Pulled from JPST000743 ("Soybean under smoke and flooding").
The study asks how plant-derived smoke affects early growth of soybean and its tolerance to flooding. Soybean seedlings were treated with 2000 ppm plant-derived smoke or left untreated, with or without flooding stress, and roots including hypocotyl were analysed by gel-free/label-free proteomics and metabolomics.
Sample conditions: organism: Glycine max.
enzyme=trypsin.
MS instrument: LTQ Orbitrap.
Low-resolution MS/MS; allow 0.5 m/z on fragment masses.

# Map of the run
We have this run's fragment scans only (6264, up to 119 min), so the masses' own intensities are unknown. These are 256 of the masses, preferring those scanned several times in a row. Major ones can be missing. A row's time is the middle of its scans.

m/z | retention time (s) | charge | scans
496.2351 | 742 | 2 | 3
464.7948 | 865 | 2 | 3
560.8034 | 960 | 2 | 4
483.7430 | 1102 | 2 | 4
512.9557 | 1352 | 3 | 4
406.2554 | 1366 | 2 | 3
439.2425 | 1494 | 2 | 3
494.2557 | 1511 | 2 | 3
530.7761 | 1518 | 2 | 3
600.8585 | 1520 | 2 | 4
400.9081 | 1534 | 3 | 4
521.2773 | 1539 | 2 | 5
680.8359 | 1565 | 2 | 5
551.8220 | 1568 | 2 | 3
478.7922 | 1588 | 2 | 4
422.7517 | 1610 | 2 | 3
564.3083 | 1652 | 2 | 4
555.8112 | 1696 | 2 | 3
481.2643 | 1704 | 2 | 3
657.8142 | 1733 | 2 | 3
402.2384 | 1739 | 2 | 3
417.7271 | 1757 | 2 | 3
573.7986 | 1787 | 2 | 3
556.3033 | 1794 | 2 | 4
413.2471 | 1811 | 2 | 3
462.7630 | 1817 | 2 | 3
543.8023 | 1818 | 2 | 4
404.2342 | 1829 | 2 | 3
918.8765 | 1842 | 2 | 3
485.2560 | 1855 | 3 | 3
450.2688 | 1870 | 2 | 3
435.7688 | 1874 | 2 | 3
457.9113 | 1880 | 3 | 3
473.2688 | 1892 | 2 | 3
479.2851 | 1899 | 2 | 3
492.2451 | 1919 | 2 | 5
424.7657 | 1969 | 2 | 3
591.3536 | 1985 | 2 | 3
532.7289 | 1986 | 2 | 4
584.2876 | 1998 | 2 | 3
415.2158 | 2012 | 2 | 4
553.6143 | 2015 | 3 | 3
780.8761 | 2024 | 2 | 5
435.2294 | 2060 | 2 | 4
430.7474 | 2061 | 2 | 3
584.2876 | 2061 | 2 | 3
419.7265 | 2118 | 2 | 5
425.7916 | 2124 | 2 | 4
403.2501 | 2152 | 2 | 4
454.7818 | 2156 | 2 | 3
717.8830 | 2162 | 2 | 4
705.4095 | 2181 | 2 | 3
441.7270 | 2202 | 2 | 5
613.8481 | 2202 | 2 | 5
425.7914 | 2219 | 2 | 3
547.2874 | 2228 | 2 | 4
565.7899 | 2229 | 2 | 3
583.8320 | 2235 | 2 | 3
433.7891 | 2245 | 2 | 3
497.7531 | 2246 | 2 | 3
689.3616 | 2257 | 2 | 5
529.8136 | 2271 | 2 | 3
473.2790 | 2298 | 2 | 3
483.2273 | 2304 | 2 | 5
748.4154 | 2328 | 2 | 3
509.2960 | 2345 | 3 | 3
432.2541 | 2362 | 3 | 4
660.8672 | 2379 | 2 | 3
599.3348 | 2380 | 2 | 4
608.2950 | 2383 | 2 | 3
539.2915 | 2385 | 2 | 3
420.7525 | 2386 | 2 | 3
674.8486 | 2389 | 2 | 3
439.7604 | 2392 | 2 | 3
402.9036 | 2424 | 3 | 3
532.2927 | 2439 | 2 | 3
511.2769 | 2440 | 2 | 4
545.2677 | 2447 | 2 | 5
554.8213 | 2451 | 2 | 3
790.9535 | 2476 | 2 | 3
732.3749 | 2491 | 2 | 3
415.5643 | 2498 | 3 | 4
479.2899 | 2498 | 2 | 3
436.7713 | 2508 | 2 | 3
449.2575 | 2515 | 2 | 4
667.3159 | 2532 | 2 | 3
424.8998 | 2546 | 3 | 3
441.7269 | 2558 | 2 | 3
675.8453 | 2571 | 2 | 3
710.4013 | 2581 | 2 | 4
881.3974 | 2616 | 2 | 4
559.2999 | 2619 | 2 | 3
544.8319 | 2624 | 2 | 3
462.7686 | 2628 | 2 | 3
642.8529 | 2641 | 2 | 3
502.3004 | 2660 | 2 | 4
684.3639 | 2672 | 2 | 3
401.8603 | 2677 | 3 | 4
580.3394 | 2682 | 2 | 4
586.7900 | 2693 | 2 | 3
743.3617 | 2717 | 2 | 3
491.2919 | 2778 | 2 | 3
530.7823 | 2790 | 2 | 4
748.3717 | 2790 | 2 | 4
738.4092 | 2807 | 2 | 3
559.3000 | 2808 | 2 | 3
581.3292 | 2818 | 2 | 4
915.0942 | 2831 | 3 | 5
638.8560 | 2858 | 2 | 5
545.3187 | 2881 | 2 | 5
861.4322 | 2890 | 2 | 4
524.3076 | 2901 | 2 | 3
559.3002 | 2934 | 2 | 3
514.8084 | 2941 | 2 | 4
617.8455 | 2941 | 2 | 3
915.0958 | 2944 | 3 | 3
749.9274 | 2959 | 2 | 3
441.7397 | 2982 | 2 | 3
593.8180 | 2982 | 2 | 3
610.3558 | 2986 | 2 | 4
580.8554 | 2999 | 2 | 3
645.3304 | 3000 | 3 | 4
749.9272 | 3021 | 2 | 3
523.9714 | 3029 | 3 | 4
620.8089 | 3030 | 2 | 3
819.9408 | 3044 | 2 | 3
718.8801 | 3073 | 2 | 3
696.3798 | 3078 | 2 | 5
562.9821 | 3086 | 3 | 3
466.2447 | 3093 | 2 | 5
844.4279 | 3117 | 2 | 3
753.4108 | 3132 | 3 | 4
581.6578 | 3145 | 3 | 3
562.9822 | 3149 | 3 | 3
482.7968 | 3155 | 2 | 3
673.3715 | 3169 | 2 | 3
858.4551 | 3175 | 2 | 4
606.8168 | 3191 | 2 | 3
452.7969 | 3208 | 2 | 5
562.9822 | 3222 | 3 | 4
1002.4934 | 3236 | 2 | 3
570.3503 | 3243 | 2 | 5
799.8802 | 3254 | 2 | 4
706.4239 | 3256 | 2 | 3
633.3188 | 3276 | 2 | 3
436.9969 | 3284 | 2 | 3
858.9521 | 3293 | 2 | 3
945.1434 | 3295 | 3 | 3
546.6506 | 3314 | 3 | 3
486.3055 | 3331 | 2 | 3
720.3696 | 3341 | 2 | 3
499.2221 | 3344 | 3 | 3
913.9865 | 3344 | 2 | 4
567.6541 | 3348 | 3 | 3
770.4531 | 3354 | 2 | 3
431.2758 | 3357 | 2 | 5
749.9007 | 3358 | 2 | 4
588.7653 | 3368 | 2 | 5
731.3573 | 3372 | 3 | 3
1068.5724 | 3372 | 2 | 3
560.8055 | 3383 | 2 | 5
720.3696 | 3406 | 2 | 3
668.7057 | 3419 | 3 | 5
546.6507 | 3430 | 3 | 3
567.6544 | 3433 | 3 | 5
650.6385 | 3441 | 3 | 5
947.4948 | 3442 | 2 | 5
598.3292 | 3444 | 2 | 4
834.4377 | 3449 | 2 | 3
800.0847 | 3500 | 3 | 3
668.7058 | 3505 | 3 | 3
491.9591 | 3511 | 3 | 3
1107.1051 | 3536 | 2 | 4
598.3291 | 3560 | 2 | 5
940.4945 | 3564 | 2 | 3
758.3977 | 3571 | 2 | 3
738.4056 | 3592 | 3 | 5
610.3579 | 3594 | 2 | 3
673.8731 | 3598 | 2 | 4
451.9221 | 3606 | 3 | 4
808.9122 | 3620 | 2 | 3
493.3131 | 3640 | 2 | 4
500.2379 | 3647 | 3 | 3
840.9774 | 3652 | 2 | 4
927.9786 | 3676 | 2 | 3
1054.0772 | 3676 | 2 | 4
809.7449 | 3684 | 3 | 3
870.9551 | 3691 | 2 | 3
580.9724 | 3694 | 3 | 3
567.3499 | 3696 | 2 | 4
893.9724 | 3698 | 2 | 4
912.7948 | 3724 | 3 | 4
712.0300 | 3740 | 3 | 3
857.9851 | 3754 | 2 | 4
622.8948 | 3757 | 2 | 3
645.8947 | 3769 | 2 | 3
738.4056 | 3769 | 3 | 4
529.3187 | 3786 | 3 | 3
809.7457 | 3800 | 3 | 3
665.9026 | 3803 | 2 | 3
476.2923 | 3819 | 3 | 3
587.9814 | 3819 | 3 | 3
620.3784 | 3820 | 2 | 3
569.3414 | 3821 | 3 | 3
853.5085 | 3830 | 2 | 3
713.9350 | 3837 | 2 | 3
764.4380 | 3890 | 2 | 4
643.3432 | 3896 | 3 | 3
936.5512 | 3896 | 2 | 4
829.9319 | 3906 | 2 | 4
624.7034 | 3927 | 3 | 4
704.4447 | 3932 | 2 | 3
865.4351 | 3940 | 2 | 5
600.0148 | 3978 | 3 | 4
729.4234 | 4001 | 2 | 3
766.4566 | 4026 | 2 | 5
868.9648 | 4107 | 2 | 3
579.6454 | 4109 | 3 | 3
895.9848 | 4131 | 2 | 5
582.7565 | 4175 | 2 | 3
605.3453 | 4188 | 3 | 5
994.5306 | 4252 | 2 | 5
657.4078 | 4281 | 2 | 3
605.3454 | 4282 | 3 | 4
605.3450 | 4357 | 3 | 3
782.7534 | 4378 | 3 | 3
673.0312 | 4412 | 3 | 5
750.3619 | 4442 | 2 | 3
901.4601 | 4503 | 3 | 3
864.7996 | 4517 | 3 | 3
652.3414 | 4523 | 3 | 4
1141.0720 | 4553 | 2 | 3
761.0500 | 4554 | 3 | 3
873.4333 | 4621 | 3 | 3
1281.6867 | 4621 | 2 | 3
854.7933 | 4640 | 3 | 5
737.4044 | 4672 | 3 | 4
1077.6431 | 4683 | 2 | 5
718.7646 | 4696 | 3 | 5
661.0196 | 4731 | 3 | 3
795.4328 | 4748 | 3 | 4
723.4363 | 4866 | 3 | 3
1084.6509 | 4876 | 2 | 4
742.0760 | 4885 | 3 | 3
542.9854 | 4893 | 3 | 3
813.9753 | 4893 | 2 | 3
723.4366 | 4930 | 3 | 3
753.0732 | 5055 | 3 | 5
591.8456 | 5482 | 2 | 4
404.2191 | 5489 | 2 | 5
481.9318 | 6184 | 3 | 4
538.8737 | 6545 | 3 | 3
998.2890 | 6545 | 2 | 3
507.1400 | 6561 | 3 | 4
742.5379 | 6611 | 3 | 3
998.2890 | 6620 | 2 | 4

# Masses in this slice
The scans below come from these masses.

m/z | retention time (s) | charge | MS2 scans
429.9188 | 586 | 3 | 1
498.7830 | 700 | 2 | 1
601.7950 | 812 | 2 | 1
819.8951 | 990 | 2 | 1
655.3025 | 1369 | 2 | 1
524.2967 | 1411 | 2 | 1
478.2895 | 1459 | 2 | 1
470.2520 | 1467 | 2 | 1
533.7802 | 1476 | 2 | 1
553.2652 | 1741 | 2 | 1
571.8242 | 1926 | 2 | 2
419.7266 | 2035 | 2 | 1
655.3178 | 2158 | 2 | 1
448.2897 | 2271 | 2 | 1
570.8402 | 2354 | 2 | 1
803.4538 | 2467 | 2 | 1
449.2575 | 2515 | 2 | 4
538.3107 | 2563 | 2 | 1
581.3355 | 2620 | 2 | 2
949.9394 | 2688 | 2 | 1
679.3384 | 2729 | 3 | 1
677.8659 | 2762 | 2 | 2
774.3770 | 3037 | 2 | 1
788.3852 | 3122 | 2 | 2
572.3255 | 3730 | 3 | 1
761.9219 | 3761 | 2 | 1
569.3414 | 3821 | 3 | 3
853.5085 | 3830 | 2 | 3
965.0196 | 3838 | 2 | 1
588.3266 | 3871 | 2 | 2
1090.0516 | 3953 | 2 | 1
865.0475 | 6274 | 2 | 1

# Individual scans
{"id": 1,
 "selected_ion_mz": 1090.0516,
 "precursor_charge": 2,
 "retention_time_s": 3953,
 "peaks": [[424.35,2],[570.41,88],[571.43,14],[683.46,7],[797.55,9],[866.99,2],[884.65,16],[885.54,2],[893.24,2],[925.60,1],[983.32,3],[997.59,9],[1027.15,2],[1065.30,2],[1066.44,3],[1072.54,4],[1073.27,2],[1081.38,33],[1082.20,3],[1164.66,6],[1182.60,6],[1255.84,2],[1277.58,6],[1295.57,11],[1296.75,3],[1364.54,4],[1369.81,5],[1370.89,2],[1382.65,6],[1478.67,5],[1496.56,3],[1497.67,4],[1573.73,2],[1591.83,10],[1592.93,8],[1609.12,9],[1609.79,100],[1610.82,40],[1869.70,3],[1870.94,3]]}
Peak assignments:
y4	570.41
y4 M+1	571.43
y5	683.46
y6	797.55
y7	884.65
y7 M+1	885.54
b8	925.60
y8	997.59
b10-NH3	1066.44
prec-H2O²⁺	1081.38
b11-H2O	1164.66
b11	1182.60
b12-H2O	1277.58
b12	1295.57
b12 M+1	1296.75
b13-H2O	1364.54
y12	1369.81
y12 M+1	1370.89
b13	1382.65
b14-H2O	1478.67
b14	1496.56
b15-H2O	1591.83
b15	1609.79
b15 M+1	1610.82
Sequence: DTFVFSIDGTVLSNIPYYK
Confidence: good, 90%

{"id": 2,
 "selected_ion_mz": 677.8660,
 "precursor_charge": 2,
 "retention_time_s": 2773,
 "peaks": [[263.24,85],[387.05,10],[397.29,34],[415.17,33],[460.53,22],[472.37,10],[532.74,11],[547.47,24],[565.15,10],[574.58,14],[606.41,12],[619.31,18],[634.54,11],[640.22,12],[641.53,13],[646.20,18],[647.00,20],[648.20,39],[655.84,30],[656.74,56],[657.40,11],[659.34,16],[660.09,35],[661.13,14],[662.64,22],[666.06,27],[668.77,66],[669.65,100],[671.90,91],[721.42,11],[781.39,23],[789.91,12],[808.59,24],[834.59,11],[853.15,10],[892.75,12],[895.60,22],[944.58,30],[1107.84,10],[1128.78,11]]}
Peak assignments:
y4	460.53
y5	547.47
y10²⁺	565.15
b5	574.58
y6	634.54
prec-H2O²⁺	668.77
b6	721.42
y7	781.39
b7	808.59
b8	895.60
y8	944.58
b10	1107.84
y10	1128.78
Sequence: LLALYFSSPDTK
Confidence: firm, 99%

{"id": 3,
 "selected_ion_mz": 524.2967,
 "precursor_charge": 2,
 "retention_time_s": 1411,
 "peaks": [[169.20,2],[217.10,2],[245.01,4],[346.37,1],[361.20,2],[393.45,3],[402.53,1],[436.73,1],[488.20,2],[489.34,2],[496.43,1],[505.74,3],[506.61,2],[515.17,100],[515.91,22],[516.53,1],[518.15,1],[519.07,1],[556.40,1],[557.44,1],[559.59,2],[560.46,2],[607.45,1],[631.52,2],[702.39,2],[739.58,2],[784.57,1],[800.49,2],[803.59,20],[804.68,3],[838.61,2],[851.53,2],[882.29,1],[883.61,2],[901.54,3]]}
Peak assignments:
a2	217.10
b2	245.01
y3	361.20
y8-H2O²⁺	393.45
prec-H2O²⁺	515.17
y5	560.46
y6	631.52
y7	702.39
b8	800.49
y8	803.59
y8 M+1	804.68
b9	901.54
Sequence: IMTAAAQLTK
Confidence: firm, 99%

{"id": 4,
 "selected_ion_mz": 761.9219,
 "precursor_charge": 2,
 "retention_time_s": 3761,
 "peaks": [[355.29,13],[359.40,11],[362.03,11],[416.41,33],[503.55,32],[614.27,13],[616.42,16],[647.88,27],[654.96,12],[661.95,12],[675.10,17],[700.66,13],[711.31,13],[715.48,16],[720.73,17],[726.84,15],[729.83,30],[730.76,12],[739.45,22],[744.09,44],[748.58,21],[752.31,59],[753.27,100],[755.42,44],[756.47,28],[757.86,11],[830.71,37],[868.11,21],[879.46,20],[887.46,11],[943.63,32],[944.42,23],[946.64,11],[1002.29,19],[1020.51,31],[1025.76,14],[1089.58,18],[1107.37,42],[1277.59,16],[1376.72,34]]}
Peak assignments:
y3	359.40
b3-H2O	362.03
y4	416.41
y5	503.55
y6	616.42
prec-H2O²⁺	753.27
y8	830.71
a8	879.46
y9	943.63
b9	1020.51
b10-H2O	1089.58
b10	1107.37
b12	1277.59
b13	1376.72
Sequence: EYSEALTLLSGLVK
Confidence: firm, 99%

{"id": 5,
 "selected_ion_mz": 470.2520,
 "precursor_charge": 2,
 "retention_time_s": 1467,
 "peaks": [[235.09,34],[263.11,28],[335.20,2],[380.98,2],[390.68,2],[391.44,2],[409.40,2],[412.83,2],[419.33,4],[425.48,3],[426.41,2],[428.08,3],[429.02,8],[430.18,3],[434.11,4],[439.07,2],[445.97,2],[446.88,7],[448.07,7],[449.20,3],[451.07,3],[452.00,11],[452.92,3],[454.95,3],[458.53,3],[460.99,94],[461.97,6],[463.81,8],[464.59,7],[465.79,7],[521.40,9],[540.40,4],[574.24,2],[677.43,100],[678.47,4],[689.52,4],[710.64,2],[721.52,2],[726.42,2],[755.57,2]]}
Peak assignments: nothing assigned
Sequence: not identified

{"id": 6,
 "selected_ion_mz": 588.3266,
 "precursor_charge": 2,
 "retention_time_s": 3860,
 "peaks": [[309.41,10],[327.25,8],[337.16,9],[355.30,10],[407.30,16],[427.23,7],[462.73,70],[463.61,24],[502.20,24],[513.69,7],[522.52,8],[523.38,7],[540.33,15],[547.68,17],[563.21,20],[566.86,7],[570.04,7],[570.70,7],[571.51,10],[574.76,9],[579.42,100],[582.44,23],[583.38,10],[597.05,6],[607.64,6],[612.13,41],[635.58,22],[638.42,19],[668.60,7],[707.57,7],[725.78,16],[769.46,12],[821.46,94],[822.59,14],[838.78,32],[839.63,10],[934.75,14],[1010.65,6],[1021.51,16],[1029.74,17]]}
Peak assignments:
a4	327.25
b4-H2O	337.16
b4	355.30
y3	407.30
prec-H2O²⁺	579.42
y5	635.58
b6-H2O	638.42
b7	769.46
y6	821.46
y6 M+1	822.59
y7	934.75
y8	1021.51
b9	1029.74
Sequence: GPSIWDLFIK
Confidence: firm, 99%

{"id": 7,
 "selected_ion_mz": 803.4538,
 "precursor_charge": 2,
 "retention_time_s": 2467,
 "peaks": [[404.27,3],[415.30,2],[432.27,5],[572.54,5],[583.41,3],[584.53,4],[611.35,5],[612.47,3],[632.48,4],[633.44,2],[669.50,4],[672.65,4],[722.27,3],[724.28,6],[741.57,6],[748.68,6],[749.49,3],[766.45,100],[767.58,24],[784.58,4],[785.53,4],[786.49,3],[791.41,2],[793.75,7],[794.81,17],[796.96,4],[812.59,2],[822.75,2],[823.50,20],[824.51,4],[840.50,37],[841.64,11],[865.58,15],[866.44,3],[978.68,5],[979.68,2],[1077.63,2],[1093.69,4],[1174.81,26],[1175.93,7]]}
Peak assignments:
a4	404.27
b4-NH3	415.30
b4	432.27
y6	572.54
b6-NH3	611.35
y7	669.50
b7	741.57
y8	766.45
y8 M+1	767.58
prec-H2O²⁺	794.81
b8-NH3	823.50
b8-NH3 M+1	824.51
b8	840.50
b8 M+1	841.64
y9	865.58
y9 M+1	866.44
y10	978.68
y10 M+1	979.68
y12	1174.81
y12 M+1	1175.93
Sequence: YPGNPVLVPPPGIGTK
Confidence: firm, 99%

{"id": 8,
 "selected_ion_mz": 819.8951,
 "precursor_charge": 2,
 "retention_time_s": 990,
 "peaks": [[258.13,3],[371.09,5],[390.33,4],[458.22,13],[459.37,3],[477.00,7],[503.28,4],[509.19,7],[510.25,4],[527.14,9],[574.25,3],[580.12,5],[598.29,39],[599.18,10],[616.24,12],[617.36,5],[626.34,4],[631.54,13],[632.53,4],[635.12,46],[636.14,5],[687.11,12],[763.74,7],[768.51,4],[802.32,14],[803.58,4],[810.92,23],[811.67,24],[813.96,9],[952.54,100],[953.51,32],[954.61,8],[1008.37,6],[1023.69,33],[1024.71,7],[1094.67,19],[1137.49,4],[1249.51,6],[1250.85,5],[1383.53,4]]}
Peak assignments:
b4	371.09
y3	390.33
b5	458.22
b5 M+1	459.37
y8²⁺	477.00
y4	503.28
b6-H2O	527.14
b7-H2O	598.29
b7-H2O M+1	599.18
b7	616.24
b7 M+1	617.36
y5	631.54
y5 M+1	632.53
y12²⁺	635.12
b8	687.11
y6	768.51
prec-H2O²⁺	810.92
y8	952.54
y8 M+1	953.51
b11	1008.37
y9	1023.69
y9 M+1	1024.71
y10	1094.67
b13	1249.51
y13	1383.53
Sequence: (ac)-AAADSSAAPSHQLSQR
Confidence: firm, 99%

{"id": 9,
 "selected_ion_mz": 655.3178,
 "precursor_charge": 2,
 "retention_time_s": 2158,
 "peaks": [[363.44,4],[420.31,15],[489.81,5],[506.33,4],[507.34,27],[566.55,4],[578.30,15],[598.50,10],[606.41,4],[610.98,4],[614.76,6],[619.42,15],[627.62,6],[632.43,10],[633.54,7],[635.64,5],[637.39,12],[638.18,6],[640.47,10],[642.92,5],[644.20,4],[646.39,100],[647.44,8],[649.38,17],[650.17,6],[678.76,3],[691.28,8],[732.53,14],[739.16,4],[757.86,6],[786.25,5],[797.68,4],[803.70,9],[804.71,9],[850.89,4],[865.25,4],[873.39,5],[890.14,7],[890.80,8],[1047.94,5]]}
Peak assignments:
y3	363.44
y4	420.31
b4	506.33
y5	507.34
y6	578.30
b5	619.42
prec-H2O²⁺	646.39
y7	691.28
b6	732.53
b7	803.70
b8-NH3	873.39
Sequence: DFNELLASGSEK
Confidence: tentative, 50%
Other contenders: DFNELIASGSEK - tentative, 50%
These differ only by I and L, which have the same mass.

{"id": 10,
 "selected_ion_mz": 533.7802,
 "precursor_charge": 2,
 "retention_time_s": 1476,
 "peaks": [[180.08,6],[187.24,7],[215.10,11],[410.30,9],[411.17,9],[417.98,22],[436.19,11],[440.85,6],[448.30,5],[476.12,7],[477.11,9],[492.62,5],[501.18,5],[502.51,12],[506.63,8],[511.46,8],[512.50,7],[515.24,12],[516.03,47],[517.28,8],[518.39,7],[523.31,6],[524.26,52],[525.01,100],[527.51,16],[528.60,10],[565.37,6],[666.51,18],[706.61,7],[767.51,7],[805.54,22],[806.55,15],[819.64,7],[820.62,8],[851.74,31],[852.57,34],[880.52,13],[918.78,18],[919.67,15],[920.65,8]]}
Peak assignments:
a2	187.24
b2 or y2-NH3	215.10
y8-H2O²⁺	417.98
y4	436.19
b5	502.51
prec-H2O²⁺	525.01
y5	565.37
y6	666.51
y8	852.57
Sequence: LTSVTEFGGR
Confidence: firm, 99%

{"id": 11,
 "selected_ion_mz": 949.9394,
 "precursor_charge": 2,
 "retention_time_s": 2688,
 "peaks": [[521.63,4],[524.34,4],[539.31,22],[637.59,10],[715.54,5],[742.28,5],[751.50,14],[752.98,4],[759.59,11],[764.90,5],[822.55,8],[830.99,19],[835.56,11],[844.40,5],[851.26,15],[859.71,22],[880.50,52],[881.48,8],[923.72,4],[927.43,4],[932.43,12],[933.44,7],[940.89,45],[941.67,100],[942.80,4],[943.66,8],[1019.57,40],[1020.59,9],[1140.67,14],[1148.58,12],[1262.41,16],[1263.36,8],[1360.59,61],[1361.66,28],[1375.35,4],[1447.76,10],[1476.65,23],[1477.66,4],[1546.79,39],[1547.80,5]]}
Peak assignments:
b4	524.34
y5	539.31
b5	637.59
y7-NH3	742.28
b6	751.50
y7	759.59
b14²⁺	830.99
b15²⁺	859.71
b7	880.50
b7 M+1	881.48
prec-H2O²⁺	940.89
y9	1019.57
y9 M+1	1020.59
b9	1140.67
y10	1148.58
b11	1360.59
b11 M+1	1361.66
b12	1447.76
y13	1476.65
y13 M+1	1477.66
b13	1546.79
b13 M+1	1547.80
Sequence: HWVTLNEPYGYSVNGY
Confidence: firm, 99%

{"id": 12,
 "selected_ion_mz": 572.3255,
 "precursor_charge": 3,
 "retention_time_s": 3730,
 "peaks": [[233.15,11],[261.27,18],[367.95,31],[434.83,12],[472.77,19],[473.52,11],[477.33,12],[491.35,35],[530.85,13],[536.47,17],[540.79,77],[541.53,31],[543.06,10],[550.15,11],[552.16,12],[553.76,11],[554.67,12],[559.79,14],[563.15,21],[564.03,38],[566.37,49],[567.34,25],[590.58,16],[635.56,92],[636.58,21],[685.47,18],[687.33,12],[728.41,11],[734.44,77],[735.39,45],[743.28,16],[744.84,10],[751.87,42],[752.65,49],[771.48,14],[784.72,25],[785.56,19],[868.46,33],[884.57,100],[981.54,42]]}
Peak assignments:
y6²⁺	367.95
b8²⁺	434.83
y8²⁺	472.77
b9²⁺	491.35
y4	536.47
b10²⁺	540.79
prec-H2O³⁺	566.37
b11²⁺	590.58
y5	635.56
y5 M+1	636.58
b13²⁺	728.41
y6	734.44
y6 M+1	735.39
y13²⁺	751.87
b7	771.48
b8	868.46
b9	981.54
Sequence: LVLTNDDPLVVEFLK
Confidence: firm, 99%

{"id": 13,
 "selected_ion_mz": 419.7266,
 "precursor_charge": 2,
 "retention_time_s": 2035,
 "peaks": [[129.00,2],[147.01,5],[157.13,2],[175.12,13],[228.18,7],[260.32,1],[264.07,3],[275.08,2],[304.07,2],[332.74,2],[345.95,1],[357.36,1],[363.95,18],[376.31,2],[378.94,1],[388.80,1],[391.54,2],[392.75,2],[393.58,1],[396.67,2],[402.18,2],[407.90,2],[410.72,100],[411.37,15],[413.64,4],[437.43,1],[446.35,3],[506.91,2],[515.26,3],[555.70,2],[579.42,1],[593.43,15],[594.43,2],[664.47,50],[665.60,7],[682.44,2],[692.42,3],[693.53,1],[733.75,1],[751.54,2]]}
Peak assignments:
b2-H2O	157.13
b2	175.12
b3-H2O	228.18
prec-H2O²⁺	410.72
y3	446.35
y4	593.43
y4 M+1	594.43
y5	664.47
y5 M+1	665.60
b6	692.42
b6 M+1	693.53
y6	751.54
Sequence: SSAFWLK
Confidence: good, 90%

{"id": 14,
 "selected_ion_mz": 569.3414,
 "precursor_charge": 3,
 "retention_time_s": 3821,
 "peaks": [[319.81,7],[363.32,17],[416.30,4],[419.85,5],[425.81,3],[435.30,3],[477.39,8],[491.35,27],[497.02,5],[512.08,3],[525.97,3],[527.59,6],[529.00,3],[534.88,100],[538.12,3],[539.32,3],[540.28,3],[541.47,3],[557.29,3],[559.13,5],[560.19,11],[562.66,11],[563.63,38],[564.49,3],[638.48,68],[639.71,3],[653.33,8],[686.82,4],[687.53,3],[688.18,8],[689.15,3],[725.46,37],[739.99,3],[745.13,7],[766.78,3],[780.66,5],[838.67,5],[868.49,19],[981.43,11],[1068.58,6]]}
Peak assignments:
y6²⁺	319.81
y7²⁺	363.32
y8²⁺	419.85
b9²⁺	491.35
y10²⁺	527.59
b10²⁺	534.88
y5	541.47
prec-H2O³⁺	563.63
y6	638.48
b6	653.33
y7	725.46
b15²⁺	780.66
y8	838.67
b8	868.49
b9	981.43
b10	1068.58
Sequence: LPTDILSQISPLPALK
Confidence: good, 90%

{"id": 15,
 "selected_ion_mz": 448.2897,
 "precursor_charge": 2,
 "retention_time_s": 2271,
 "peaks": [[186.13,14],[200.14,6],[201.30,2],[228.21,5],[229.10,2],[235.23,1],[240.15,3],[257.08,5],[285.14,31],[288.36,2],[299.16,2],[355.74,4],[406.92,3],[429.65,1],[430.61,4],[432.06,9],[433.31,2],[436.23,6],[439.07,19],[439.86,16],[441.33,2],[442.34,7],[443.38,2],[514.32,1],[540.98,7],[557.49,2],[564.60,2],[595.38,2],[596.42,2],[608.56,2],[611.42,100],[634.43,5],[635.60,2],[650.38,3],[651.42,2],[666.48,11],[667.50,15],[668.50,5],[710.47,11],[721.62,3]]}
Peak assignments:
b2	186.13
a3	257.08
b3	285.14
y2	288.36
y6²⁺	355.74
prec-H2O²⁺	439.07
b6	608.56
y5	611.42
y6	710.47
b7	721.62
Sequence: ANVPLLLR
Confidence: firm, 99%

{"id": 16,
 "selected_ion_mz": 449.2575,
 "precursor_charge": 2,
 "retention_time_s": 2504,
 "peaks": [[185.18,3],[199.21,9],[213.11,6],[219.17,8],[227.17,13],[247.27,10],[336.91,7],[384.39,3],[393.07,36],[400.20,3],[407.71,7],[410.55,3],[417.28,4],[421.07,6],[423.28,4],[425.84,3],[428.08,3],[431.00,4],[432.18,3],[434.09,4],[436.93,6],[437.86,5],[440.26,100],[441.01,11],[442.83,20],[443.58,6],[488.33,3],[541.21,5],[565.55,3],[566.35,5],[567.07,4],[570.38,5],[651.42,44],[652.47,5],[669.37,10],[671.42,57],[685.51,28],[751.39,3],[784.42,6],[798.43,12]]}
Peak assignments: nothing assigned
Sequence: unassigned

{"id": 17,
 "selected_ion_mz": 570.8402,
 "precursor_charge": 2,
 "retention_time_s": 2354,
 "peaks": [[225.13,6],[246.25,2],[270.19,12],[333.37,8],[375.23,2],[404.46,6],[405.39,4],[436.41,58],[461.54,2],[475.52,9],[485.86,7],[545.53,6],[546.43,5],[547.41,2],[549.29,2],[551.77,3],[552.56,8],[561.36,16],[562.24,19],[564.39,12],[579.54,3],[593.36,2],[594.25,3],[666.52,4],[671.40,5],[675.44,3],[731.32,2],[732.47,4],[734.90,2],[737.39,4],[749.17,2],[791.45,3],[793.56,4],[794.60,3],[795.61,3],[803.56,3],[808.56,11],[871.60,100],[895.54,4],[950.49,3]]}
Peak assignments:
y2	246.25
b3	270.19
y3	333.37
y4	404.46
y9²⁺	436.41
y5	475.52
y10²⁺	485.86
b6-H2O	561.36
b6	579.54
b7	666.52
y7	675.44
b8	737.39
b9	808.56
y9	871.60
b10	895.54
Sequence: GLVPVLSAASAR
Confidence: firm, 99%

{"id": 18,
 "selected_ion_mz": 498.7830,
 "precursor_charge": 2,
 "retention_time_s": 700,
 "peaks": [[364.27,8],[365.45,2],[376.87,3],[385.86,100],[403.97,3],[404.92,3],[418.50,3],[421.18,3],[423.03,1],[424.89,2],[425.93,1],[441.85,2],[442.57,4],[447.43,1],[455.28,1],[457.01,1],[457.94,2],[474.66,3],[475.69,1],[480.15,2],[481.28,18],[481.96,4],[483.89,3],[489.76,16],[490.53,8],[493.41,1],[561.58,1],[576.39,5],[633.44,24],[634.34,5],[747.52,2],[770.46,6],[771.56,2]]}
Peak assignments:
b3	364.27
b3 M+1	365.45
y8²⁺	385.86
b4	421.18
prec-H2O²⁺	489.76
y6	576.39
y7	633.44
y7 M+1	634.34
y8	770.46
y8 M+1	771.56
Sequence: LLHGGTGVSR
Confidence: firm, 98%

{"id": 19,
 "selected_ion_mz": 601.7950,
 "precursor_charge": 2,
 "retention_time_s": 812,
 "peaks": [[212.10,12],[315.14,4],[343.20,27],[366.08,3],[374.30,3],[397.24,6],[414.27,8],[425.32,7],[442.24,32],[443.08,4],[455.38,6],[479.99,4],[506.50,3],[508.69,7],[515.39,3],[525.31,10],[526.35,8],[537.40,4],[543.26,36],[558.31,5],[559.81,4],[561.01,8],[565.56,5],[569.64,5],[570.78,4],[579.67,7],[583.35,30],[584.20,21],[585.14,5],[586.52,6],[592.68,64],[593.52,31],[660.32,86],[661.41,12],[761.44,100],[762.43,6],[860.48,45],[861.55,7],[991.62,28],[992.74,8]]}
Peak assignments:
b2	212.10
a3	315.14
b3	343.20
a4	414.27
b4-NH3	425.32
b4	442.24
b4 M+1	443.08
a5	515.39
b5-H2O	525.31
b5	543.26
prec-H2O²⁺	592.68
y7	660.32
y7 M+1	661.41
y8	761.44
y8 M+1	762.43
y9	860.48
y9 M+1	861.55
y10	991.62
y10 M+1	992.74
Sequence: PNMVTPGSNSAK
Confidence: good, 90%

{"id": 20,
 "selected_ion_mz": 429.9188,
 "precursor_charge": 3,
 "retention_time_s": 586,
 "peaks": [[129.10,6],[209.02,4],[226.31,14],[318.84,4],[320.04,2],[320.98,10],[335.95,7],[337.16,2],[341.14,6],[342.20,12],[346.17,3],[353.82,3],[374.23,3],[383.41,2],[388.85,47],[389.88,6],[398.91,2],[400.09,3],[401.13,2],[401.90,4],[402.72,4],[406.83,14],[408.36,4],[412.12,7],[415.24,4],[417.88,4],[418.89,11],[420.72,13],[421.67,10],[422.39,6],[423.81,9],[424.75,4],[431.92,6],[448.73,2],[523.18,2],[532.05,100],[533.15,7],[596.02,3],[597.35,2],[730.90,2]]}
Peak assignments:
y1-H2O	129.10
y3	341.14
b7²⁺	346.17
y7²⁺	383.41
y8²⁺	418.89
y10²⁺	532.05
y11²⁺	596.02
y5	597.35
Sequence: PKPEAPAQKPPK
Confidence: firm, 99%

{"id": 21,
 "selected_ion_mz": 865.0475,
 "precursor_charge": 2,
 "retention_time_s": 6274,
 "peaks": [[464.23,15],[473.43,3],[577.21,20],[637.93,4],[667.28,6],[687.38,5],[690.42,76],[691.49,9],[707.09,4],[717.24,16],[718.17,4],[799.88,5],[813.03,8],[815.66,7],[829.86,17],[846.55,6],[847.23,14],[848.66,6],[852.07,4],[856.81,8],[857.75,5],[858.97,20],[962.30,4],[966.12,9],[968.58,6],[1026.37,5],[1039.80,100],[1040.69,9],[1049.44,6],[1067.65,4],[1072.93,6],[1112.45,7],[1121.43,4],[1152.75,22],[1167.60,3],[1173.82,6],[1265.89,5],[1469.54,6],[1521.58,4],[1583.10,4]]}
Peak assignments:
b5	464.23
b6	577.21
b7	690.42
b7 M+1	691.49
y7	829.86
y9	1039.80
y9 M+1	1040.69
y10	1152.75
y11	1265.89
b15	1583.10
Sequence: (pyro)-QALPALIPLLLETLLK
Confidence: good, 90%

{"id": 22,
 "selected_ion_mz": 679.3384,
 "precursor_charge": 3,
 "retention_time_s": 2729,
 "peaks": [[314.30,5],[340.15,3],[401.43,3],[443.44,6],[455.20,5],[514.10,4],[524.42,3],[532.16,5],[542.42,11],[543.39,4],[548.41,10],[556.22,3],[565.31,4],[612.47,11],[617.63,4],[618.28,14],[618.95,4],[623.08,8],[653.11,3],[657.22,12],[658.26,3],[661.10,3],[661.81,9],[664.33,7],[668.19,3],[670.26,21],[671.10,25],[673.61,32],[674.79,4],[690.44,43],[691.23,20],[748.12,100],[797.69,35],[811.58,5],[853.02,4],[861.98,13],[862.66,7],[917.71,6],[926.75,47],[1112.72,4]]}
Peak assignments:
b3	314.30
b4	443.44
b5-H2O	524.42
y13³⁺	532.16
b5	542.42
y15³⁺ or b11²⁺	618.28
b6	657.22
b6 M+1	658.26
prec-H2O³⁺	673.61
y11²⁺	690.44
y12²⁺	748.12
y13²⁺	797.69
b14-H2O²⁺	811.58
y14²⁺	861.98
y15²⁺	926.75
Sequence: LAEEVDPPYGYIEYLHK
Confidence: good, 90%

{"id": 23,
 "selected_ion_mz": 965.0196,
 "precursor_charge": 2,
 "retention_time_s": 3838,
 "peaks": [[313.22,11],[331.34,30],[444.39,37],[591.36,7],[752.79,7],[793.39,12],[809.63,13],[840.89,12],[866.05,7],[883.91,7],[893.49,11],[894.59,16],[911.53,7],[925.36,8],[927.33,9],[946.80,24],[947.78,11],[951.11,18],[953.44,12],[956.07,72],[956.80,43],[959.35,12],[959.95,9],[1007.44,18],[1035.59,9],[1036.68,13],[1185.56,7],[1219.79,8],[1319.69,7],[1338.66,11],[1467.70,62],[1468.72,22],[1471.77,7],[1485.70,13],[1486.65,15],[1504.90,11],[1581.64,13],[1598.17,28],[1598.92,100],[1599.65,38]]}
Peak assignments:
y3-H2O	313.22
y3	331.34
y4	444.39
y5	591.36
y14²⁺	752.79
y7	793.39
y15²⁺	809.63
y16²⁺	866.05
b9	894.59
prec-H2O²⁺	956.07
b10	1007.44
y9	1035.59
b12-H2O	1219.79
y12	1319.69
b13	1338.66
b14-H2O	1467.70
b14	1485.70
y14	1504.90
b15	1598.92
Sequence: (pyro)-QSLINANGIIETTFLPSK
Confidence: firm, 99%

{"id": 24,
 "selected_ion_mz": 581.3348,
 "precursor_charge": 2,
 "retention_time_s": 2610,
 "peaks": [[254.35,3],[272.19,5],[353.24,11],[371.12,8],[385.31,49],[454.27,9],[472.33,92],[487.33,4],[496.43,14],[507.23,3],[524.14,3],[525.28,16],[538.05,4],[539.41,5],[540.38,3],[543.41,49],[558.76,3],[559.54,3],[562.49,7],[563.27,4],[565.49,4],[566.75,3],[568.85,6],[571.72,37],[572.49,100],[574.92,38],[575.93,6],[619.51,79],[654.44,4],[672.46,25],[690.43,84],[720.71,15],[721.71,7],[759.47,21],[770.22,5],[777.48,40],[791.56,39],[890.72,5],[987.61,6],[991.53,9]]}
Peak assignments:
b3	272.19
b4-H2O	353.24
b4	371.12
y3	385.31
b5-H2O	454.27
y4 or b5	472.33
y9-H2O²⁺	487.33
y9²⁺	496.43
b6-H2O	525.28
b6	543.41
prec-H2O²⁺	572.49
y5	619.51
b7-H2O or y6-H2O	672.46
y6	690.43
b8-H2O	759.47
b8	777.48
y7	791.56
b10	987.61
y9	991.53
Sequence: GITVTAFSPLR
Confidence: firm, 99%

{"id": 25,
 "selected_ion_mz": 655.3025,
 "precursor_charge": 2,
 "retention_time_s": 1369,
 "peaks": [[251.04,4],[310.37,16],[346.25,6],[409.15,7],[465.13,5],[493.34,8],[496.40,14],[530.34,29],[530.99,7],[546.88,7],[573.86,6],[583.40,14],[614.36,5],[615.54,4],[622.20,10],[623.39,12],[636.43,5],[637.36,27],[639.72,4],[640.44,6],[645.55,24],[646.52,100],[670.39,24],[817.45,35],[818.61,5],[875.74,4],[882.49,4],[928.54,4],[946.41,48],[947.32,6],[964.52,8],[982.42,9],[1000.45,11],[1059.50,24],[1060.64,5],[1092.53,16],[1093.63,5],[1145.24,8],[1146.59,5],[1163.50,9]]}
Peak assignments:
b2	251.04
y2	310.37
b3-H2O	346.25
b4	493.34
y4	496.40
y9²⁺	530.34
y10²⁺	573.86
y5	583.40
b5-H2O	622.20
b5	640.44
prec-H2O²⁺	646.52
y6	670.39
y7	817.45
y7 M+1	818.61
y8-H2O	928.54
y8	946.41
y8 M+1	947.32
b9-H2O	982.42
b9	1000.45
y9	1059.50
y9 M+1	1060.64
y10	1146.59
b10	1163.50
Sequence: YSIEM(ox)SSSVYK
Confidence: firm, 99%

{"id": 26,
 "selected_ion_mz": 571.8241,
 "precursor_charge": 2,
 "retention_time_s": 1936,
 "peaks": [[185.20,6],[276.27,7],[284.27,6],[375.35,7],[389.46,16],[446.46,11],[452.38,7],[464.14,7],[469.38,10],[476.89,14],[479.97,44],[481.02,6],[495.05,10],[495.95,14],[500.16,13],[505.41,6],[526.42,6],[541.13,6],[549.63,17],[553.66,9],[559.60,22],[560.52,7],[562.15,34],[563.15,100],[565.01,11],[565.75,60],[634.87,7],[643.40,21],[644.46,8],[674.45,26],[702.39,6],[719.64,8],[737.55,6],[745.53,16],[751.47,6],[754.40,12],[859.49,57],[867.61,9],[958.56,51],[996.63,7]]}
Peak assignments:
b2	185.20
y2	276.27
b3	284.27
y3	389.46
b5-NH3	452.38
b5	469.38
y9²⁺	479.97
y5	559.60
y5 M+1	560.52
prec-H2O²⁺	563.15
y6	674.45
b8-NH3	737.55
y7	745.53
b8	754.40
y8	859.49
b9	867.61
y9	958.56
b10	996.63
Sequence: ALVNADGIIEK
Confidence: firm, 99%

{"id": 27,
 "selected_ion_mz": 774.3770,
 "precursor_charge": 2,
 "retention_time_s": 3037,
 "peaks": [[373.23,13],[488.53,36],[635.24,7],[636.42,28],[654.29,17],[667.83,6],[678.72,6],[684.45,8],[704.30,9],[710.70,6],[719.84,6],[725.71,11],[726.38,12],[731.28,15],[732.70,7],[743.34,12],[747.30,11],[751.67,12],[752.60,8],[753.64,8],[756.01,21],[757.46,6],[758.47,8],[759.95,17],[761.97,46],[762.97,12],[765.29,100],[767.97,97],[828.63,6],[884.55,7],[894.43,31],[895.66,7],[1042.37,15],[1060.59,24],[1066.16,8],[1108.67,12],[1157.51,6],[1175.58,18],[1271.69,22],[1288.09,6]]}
Peak assignments:
y3	373.23
y5	635.24
b5-H2O	636.42
b5	654.29
prec-H2O²⁺	765.29
y7	894.43
b8	1060.59
y9	1108.67
b9-H2O	1157.51
b9	1175.58
y10	1271.69
Sequence: YLYTLC(cam)VFDPEK
Confidence: firm, 99%

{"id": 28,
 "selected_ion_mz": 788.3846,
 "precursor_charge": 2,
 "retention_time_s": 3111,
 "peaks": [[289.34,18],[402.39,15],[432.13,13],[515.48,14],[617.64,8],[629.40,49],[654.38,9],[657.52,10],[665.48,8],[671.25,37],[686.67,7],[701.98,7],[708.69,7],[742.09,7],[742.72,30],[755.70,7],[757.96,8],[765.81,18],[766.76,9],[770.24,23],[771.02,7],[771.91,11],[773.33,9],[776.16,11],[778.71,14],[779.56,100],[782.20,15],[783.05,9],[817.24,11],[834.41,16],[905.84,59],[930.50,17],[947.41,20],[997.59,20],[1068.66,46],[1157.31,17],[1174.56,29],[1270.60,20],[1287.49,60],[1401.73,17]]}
Peak assignments:
y2	289.34
y3	402.39
y4	515.48
y5	629.40
b5-NH3	654.38
y10²⁺	657.52
b5	671.25
y6	742.72
prec-H2O²⁺	779.56
b6-NH3	817.24
b6	834.41
y7	905.84
b7-NH3	930.50
b7	947.41
y8	1068.66
b9	1174.56
b10-NH3	1270.60
b10	1287.49
b11	1401.73
Sequence: FDNMYYINLLNR
Confidence: firm, 99%

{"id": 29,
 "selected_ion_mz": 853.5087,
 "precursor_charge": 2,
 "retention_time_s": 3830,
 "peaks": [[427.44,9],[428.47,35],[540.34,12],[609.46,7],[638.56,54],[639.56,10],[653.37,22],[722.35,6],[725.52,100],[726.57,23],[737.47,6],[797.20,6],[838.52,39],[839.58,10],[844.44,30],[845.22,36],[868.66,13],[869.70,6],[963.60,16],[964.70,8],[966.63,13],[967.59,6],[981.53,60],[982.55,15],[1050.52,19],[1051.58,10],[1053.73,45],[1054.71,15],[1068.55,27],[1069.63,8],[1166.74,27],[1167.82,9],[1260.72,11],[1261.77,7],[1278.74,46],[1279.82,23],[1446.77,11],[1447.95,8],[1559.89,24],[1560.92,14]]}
The same neutral mass as scan 14, in a different charge state and at about the same time. The peaks in common include that scan's b6, b9, b10, y6, y7 and y8.
Peak assignments:
y4	428.47
b5	540.34
y6	638.56
y6 M+1	639.56
b6	653.37
b7-H2O	722.35
y7	725.52
y7 M+1	726.57
y15²⁺	797.20
y8	838.52
y8 M+1	839.58
prec-H2O²⁺	844.44
b9-H2O	963.60
b9-H2O M+1	964.70
y9	966.63
y9 M+1	967.59
b9	981.53
b9 M+1	982.55
b10-H2O	1050.52
y10	1053.73
y10 M+1	1054.71
b10	1068.55
b10 M+1	1069.63
y11	1166.74
y11 M+1	1167.82
b12-H2O	1260.72
b12	1278.74
y12	1279.82
b14	1446.77
b14 M+1	1447.95
b15	1559.89
b15 M+1	1560.92
Sequence: LPTDILSQISPLPALK
Confidence: firm, 99%

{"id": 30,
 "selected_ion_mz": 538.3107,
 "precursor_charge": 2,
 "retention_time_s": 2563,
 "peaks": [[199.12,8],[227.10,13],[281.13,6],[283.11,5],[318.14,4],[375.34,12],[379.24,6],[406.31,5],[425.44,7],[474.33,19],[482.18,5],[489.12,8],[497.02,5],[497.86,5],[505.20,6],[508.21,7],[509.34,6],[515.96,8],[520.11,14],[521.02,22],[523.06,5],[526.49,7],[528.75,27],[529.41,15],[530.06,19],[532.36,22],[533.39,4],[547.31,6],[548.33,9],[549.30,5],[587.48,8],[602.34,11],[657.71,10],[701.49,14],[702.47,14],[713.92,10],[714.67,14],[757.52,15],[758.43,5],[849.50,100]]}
Peak assignments:
a2	199.12
b2	227.10
y3	375.34
y7²⁺	425.44
y4	474.33
prec-H2O²⁺	529.41
y5	587.48
b5	602.34
b6	701.49
y6	702.47
y7	849.50
Sequence: ILFDIVNNK
Confidence: firm, 99%

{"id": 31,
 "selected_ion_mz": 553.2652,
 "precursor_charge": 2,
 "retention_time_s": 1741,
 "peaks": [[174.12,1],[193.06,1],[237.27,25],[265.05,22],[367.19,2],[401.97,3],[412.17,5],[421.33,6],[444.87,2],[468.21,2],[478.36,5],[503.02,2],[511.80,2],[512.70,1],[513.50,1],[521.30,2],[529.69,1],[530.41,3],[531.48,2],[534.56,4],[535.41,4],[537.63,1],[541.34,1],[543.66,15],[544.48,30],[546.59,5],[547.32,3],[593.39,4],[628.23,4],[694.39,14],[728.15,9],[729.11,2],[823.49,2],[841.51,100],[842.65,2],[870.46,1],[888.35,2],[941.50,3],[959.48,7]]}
Peak assignments:
a2	237.27
b2	265.05
b3	412.17
y7²⁺	421.33
y4	478.36
prec-H2O²⁺	544.48
y5	593.39
b5	628.23
y6	694.39
y7-H2O	823.49
y7	841.51
y7 M+1	842.65
b7	888.35
b8-H2O	941.50
b8	959.48
Sequence: TYFTDM(ox)LAK
Confidence: firm, 99%

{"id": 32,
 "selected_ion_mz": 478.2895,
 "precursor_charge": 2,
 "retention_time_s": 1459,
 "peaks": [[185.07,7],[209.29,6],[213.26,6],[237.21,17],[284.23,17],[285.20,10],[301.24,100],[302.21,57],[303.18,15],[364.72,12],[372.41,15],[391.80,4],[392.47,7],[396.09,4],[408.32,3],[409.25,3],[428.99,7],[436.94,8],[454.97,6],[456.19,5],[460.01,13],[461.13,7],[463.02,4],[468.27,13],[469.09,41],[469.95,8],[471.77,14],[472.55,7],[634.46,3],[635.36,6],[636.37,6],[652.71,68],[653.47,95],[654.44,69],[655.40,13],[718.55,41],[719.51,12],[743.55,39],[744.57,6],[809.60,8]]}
Peak assignments:
b2	213.26
y2	284.23
y6²⁺	372.41
y7²⁺	428.99
y4	468.27
prec-H2O²⁺	469.09
y6	743.55
y6 M+1	744.57
b7	809.60
Sequence: VIFQAIHK
Confidence: fair, 75%
Other contenders: other - speculative, 25%

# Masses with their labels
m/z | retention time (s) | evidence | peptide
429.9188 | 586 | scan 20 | PKPEAPAQKPPK
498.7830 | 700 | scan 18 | LLHGGTGVSR
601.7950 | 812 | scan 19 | PNMVTPGSNSAK
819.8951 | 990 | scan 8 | (ac)-AAADSSAAPSHQLSQR
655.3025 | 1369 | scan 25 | YSIEM(ox)SSSVYK
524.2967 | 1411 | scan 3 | IMTAAAQLTK
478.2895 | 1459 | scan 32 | VIFQAIHK (uncertain)
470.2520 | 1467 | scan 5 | unlabelled
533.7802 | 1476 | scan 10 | LTSVTEFGGR
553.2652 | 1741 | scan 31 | TYFTDM(ox)LAK
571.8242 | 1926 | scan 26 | ALVNADGIIEK
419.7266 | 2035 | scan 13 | SSAFWLK
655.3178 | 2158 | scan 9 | DFNELLASGSEK (I or L uncertain)
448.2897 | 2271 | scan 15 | ANVPLLLR
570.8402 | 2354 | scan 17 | GLVPVLSAASAR
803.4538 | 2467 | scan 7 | YPGNPVLVPPPGIGTK
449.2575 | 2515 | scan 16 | unlabelled
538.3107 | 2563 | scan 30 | ILFDIVNNK
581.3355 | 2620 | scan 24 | GITVTAFSPLR
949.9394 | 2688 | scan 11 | HWVTLNEPYGYSVNGY
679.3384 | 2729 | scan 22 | LAEEVDPPYGYIEYLHK
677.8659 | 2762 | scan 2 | LLALYFSSPDTK
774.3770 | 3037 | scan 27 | YLYTLC(cam)VFDPEK
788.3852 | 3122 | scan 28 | FDNMYYINLLNR
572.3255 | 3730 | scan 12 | LVLTNDDPLVVEFLK
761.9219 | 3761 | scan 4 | EYSEALTLLSGLVK
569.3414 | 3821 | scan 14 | LPTDILSQISPLPALK
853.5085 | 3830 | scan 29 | LPTDILSQISPLPALK
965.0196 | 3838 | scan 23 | (pyro)-QSLINANGIIETTFLPSK
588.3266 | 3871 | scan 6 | GPSIWDLFIK
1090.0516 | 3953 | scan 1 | DTFVFSIDGTVLSNIPYYK
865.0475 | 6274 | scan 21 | (pyro)-QALPALIPLLLETLLK